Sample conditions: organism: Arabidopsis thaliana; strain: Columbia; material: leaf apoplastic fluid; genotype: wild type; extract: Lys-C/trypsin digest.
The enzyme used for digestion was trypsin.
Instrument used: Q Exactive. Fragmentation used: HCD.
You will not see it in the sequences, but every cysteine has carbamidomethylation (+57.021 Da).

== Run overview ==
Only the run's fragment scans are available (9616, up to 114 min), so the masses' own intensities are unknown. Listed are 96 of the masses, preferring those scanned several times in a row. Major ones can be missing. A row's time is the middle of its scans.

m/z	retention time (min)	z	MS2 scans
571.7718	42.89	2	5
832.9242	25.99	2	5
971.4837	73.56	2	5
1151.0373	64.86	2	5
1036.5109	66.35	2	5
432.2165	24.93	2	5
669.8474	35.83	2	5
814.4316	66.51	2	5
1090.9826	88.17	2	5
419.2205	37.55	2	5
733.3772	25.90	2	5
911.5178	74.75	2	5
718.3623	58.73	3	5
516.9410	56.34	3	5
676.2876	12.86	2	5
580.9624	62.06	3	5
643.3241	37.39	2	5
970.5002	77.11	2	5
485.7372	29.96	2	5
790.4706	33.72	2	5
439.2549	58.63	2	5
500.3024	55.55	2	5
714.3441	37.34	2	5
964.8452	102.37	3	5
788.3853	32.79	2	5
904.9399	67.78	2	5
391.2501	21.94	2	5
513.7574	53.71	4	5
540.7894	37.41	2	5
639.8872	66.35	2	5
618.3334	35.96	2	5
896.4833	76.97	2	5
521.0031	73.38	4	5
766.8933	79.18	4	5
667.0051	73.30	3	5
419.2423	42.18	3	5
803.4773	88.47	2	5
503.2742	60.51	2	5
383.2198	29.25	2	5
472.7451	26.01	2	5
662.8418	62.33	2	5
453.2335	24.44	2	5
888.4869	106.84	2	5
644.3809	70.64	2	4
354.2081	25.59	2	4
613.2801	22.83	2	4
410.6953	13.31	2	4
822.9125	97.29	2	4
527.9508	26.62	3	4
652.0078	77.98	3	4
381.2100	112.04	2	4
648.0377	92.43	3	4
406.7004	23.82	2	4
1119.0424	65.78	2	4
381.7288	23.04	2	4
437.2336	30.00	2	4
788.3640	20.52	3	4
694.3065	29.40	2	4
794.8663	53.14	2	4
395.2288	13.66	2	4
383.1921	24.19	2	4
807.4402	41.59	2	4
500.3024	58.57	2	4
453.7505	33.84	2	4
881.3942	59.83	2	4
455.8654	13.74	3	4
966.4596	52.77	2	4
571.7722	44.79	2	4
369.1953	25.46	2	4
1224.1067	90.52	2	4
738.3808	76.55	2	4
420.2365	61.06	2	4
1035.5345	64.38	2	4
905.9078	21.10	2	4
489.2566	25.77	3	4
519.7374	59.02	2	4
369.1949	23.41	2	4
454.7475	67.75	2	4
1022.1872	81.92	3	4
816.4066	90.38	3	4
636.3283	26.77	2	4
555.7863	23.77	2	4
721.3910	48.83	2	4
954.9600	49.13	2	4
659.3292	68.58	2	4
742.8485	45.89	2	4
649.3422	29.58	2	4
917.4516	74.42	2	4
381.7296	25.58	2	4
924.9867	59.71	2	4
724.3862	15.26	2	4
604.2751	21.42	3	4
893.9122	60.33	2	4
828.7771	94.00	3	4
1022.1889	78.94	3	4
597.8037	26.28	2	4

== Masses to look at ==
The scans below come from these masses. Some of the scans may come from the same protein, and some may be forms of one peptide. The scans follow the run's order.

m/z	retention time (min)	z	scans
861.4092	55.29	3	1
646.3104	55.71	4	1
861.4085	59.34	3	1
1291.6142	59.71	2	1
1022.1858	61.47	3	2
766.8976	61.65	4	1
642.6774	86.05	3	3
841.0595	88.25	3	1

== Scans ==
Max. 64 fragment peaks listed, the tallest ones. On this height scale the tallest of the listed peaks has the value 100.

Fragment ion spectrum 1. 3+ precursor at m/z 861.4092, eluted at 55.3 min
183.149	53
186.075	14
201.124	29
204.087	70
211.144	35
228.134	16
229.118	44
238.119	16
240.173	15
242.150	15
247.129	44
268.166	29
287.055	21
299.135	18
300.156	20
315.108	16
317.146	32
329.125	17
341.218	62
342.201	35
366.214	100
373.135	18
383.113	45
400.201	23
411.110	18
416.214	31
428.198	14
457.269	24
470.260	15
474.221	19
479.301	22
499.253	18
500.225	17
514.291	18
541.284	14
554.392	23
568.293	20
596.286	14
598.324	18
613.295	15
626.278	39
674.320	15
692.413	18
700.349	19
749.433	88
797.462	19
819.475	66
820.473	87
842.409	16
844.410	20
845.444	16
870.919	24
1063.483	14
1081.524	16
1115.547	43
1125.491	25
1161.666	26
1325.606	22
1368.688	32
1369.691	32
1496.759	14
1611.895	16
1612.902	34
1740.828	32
Fragment assignments: 229.12 y2-H2O, 247.13 y2, 268.17 internal GPL, 299.14 b3-H2O, 317.15 b3, 342.20 y3-H2O, 373.14 internal QED, 416.21 b4, 428.20 internal CGPL, 457.27 y4, 499.25 b5-H2O, 500.23 internal TFHN, 514.29 y5, 596.29 internal PACGPL, 598.32 b6-H2O, 626.28 internal PGVQED, 674.32 y6, 700.35 b7-NH3, 842.41 y8, 870.92 b16++, 1063.48 b20++, 1115.55 b10, 1368.69 b13, 1369.69 b13 isotope, 1496.76 b14, 1740.83 b16
Proposed sequence: TSQVTVTFHNPGVQEDPACGPLLD
Match confidence: probable, 90%
From: F17A17.37 protein (ATHA2-1, Q9SFB1, Arabidopsis thaliana)

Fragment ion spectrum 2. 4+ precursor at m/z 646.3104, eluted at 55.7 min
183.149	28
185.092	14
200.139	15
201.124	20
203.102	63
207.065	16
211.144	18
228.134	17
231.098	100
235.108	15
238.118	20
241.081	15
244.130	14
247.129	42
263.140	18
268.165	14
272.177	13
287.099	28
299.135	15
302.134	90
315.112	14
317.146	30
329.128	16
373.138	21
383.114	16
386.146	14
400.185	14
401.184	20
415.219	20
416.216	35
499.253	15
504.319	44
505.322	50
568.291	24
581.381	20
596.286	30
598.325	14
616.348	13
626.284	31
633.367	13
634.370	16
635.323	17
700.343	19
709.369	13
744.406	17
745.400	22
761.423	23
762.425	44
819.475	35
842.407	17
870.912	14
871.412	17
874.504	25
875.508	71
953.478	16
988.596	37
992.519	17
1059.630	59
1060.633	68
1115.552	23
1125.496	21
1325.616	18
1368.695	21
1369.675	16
The same neutral mass as scan 1, at another charge and at about the same time. The peaks in common include scan 1's b3, b4, b10, b13, b16++, y2 and y8.
Fragment assignments: 247.13 y2, 299.14 b3-H2O, 317.15 b3, 416.22 b4, 499.25 b5-H2O, 598.33 b6-H2O, 635.32 b12++, 842.41 y8, 870.91 b16++, 871.41 b16++ isotope, 1115.55 b10, 1368.70 b13
Proposed sequence: TSQVTVTFHNPGVQEDPACGPLLD
Match confidence: probable, 90%
From: F17A17.37 protein (ATHA2-1, Q9SFB1, Arabidopsis thaliana)

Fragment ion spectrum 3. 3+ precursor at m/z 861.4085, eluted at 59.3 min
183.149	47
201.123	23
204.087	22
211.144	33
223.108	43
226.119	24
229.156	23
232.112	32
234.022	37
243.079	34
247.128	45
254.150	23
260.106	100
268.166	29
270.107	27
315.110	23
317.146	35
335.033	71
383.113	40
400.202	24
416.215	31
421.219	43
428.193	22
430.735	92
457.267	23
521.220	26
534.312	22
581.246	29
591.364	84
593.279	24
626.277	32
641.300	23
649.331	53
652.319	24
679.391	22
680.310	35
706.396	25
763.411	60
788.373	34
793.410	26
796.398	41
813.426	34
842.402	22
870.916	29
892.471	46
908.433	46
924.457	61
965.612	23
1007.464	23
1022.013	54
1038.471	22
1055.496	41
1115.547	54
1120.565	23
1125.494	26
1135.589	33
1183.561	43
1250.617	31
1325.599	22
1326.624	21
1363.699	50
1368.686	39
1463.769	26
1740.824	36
Same precursor as scan 1, but 4 min later. Shared peaks include that scan's b4, b10, b13, b16, b16++, y2, y4 and y8.
Fragment assignments: 247.13 y2, 317.15 b3, 416.22 b4, 457.27 y4, 842.40 y8, 870.92 b16++, 1115.55 b10, 1368.69 b13, 1740.82 b16
Proposed sequence: TSQVTVTFHNPGVQEDPACGPLLD
Match confidence: probable, 90%
From: F17A17.37 protein (ATHA2-1, Q9SFB1, Arabidopsis thaliana)

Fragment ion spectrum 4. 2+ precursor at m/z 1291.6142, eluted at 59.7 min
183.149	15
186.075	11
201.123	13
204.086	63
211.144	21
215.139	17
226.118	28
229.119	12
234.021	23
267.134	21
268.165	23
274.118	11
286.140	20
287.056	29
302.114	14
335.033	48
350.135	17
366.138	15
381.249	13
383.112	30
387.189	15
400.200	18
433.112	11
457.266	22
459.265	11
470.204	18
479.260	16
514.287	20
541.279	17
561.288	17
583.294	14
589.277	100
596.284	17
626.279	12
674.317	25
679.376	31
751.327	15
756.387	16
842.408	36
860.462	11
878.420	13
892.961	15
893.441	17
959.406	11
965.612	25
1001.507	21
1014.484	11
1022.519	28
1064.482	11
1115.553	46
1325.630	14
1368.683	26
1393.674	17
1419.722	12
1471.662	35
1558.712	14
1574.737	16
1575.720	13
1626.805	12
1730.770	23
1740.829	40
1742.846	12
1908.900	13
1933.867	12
The same neutral mass as scan 2, at another charge, but 4 min later. Recurring here: that scan's b10, b13 and y8.
Fragment assignments: 229.12 y2-H2O, 457.27 y4, 514.29 y5, 674.32 y6, 842.41 y8, 1001.51 b9, 1115.55 b10, 1368.68 b13, 1740.83 b16, 1908.90 b18
Proposed sequence: TSQVTVTFHNPGVQEDPACGPLLD
Match confidence: probable, 90%
From: F17A17.37 protein (ATHA2-1, Q9SFB1, Arabidopsis thaliana)

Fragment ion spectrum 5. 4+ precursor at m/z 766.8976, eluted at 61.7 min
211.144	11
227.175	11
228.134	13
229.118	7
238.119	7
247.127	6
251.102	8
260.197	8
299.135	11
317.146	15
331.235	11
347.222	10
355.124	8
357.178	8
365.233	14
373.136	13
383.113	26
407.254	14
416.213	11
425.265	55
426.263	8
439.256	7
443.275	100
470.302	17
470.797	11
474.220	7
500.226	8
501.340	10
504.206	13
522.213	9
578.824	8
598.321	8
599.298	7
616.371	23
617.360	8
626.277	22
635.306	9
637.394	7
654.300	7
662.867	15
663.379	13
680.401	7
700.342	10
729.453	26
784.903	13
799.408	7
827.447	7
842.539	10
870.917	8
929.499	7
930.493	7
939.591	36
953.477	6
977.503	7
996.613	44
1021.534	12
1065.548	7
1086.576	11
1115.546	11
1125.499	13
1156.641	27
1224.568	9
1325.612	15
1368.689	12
Compared with scan 4, the neutral mass is about 482.35 Da heavier. The peaks in common include scan 4's b10 and b13. Moved by the same mass: scan 4's y5 to 996.61 (y10 here), y6 to 1156.64 (y11 here).
Fragment assignments: 211.14 internal PL, 227.18 internal LL, 228.13 internal QV, 229.12 internal LD, 260.20 y2, 299.14 b3-H2O, 317.15 b3, 331.24 y3, 355.12 internal QED-H2O, 357.18 internal VQE, 365.23 y7++, 373.14 internal QED, 416.21 b4, 439.26 internal PLLD, 470.30 y9++, 500.23 internal TFHN, 501.34 y5, 578.82 y11++, 598.32 b6-H2O, 599.30 b6-NH3, 616.37 y6, 626.28 internal PGVQED, 635.31 b12++, 662.87 y13++, 700.34 b7-NH3, 729.45 y7, 784.90 y15++, 842.54 y8, 870.92 b16++, 939.59 y9, 996.61 y10, 1115.55 b10, 1156.64 y11, 1368.69 b13
Proposed sequence: TSQVTVTFHNPGVQEDPACGPLLDAVAIK
Match confidence: probable, 90%
From: F17A17.37 protein (ATHA2-1, Q9SFB1, Arabidopsis thaliana)

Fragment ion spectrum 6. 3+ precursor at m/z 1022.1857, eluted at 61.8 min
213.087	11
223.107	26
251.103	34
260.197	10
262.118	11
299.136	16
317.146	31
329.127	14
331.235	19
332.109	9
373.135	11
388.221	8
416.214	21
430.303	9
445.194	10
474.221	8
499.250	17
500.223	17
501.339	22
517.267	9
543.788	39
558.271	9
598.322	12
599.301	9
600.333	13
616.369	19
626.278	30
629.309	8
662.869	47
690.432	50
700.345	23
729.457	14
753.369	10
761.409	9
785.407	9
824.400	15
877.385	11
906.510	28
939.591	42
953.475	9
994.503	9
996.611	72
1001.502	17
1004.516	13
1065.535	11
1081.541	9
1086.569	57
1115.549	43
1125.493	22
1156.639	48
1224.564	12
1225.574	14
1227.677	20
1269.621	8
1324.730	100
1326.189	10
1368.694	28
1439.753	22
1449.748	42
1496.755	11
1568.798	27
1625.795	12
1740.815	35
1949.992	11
The same neutral mass as scan 5, in a different charge state and at about the same time. The peaks in common include that scan's y3, y5, y6, y7, y9, y10, y11 and y13++.
Fragment assignments: 213.09 internal DP, 260.20 y2, 299.14 b3-H2O, 317.15 b3, 329.13 internal PAC, 331.24 y3, 373.14 internal QED, 388.22 a4, 416.21 b4, 430.30 y4, 499.25 b5-H2O, 500.22 internal TFHN, 501.34 y5, 517.27 b5, 558.27 b10++, 598.32 b6-H2O, 599.30 b6-NH3, 616.37 y6, 626.28 internal PGVQED, 662.87 y13++, 700.35 b7-NH3, 729.46 y7, 939.59 y9, 996.61 y10, 1001.50 b9, 1115.55 b10, 1156.64 y11, 1227.68 y12, 1269.62 b12, 1324.73 y13, 1368.69 b13, 1439.75 y14, 1496.76 b14, 1568.80 y15, 1625.80 b15, 1740.82 b16, 1949.99 y19
Proposed sequence: TSQVTVTFHNPGVQEDPACGPLLDAVAIK
Match confidence: confident, 99%
From: F17A17.37 protein (ATHA2-1, Q9SFB1, Arabidopsis thaliana)

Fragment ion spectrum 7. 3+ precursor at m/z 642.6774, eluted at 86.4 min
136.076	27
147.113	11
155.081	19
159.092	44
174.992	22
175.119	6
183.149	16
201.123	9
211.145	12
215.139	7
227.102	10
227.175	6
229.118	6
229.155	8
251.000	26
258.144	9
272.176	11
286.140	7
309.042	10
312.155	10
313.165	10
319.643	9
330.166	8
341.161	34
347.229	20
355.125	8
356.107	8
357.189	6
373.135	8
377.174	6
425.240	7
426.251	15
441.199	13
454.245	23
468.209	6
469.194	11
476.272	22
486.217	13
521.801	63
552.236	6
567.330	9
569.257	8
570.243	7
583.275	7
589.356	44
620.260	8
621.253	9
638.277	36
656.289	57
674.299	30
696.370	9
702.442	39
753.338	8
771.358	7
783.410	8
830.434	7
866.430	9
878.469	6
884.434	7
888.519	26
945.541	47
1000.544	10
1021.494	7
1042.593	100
Fragment assignments: 147.11 y1, 155.08 internal PG, 159.09 immonium W, 183.15 internal PL-CO, 201.12 internal SL, 211.15 internal PL, 215.14 internal LT, 227.18 internal II, 229.12 internal DL, 286.14 internal TSP, 312.16 internal DLT-H2O, 330.17 internal DLT, 341.16 internal PGW, 347.23 y3, 355.13 b3-H2O, 356.11 b3-NH3, 357.19 internal GWI, 373.14 b3, 454.25 internal LPGW, 468.21 b4-H2O, 469.19 b4-NH3, 476.27 y4, 486.22 b4, 521.80 y9++, 567.33 internal PGWII, 569.26 b5-H2O, 570.24 b5-NH3, 589.36 y5, 656.29 b6-H2O, 674.30 b6, 696.37 internal PGWIIE, 702.44 y6, 753.34 b7-H2O, 771.36 b7, 866.43 b8-H2O, 884.43 b8, 888.52 y7, 945.54 y8, 1042.59 y9
Proposed sequence: QEDLTSPLPGWIIESLK
Match confidence: confident, 99%
From: F17A17.37 protein (ATHA2-1, Q9SFB1, Arabidopsis thaliana)

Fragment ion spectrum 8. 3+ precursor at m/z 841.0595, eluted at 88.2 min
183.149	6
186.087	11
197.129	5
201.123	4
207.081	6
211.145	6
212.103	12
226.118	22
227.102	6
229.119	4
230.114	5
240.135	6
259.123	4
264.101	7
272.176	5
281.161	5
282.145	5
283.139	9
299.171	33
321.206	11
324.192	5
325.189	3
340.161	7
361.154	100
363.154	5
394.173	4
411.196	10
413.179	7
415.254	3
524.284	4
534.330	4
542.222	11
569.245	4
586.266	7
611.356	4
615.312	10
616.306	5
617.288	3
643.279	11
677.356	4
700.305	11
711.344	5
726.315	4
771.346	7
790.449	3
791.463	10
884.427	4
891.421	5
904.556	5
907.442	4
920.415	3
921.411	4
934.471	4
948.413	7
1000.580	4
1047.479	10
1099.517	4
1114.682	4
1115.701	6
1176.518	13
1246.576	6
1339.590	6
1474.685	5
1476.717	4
Fragment assignments: 183.15 internal LP-CO, 186.09 b2, 201.12 internal VE-CO, 207.08 y2, 211.15 internal LP, 212.10 internal GGP, 226.12 internal PQ, 227.10 internal PE, 229.12 internal VE, 264.10 y3, 281.16 b3-H2O, 282.15 b3-NH3, 283.14 internal GPQ, 299.17 b3, 340.16 internal GGPQ, 361.15 y4, 413.18 internal PEW, 542.22 internal PEWE, 569.25 y6-NH3, 586.27 y6, 643.28 y7, 700.31 y8, 711.34 b6, 771.35 y9, 884.43 y10, 1047.48 y11, 1099.52 b10, 1176.52 y12, 1246.58 b11, 1474.69 b13
Proposed sequence: NALPEWETTGFVEYIAGGPQPGGM
Match confidence: confident, 99%
From: F17A17.37 protein (ATHA2-1, Q9SFB1, Arabidopsis thaliana)

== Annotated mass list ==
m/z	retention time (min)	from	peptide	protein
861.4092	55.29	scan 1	TSQVTVTFHNPGVQEDPACGPLLD	ATHA2-1
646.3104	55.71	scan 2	TSQVTVTFHNPGVQEDPACGPLLD	ATHA2-1
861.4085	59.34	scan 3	TSQVTVTFHNPGVQEDPACGPLLD	ATHA2-1
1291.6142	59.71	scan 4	TSQVTVTFHNPGVQEDPACGPLLD	ATHA2-1
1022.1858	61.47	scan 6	TSQVTVTFHNPGVQEDPACGPLLDAVAIK	ATHA2-1
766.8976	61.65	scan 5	TSQVTVTFHNPGVQEDPACGPLLDAVAIK	ATHA2-1
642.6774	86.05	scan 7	QEDLTSPLPGWIIESLK	ATHA2-1
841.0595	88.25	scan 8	NALPEWETTGFVEYIAGGPQPGGM	ATHA2-1

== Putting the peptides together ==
- Scans 1, 2, 3, 4, 5, 6, 7 and 8: 4 peptides of F17A17.37 protein (ATHA2-1, Q9SFB1, Arabidopsis thaliana). These scans cover residues 52-75, 155-183 and 221-237 of its 365 residues.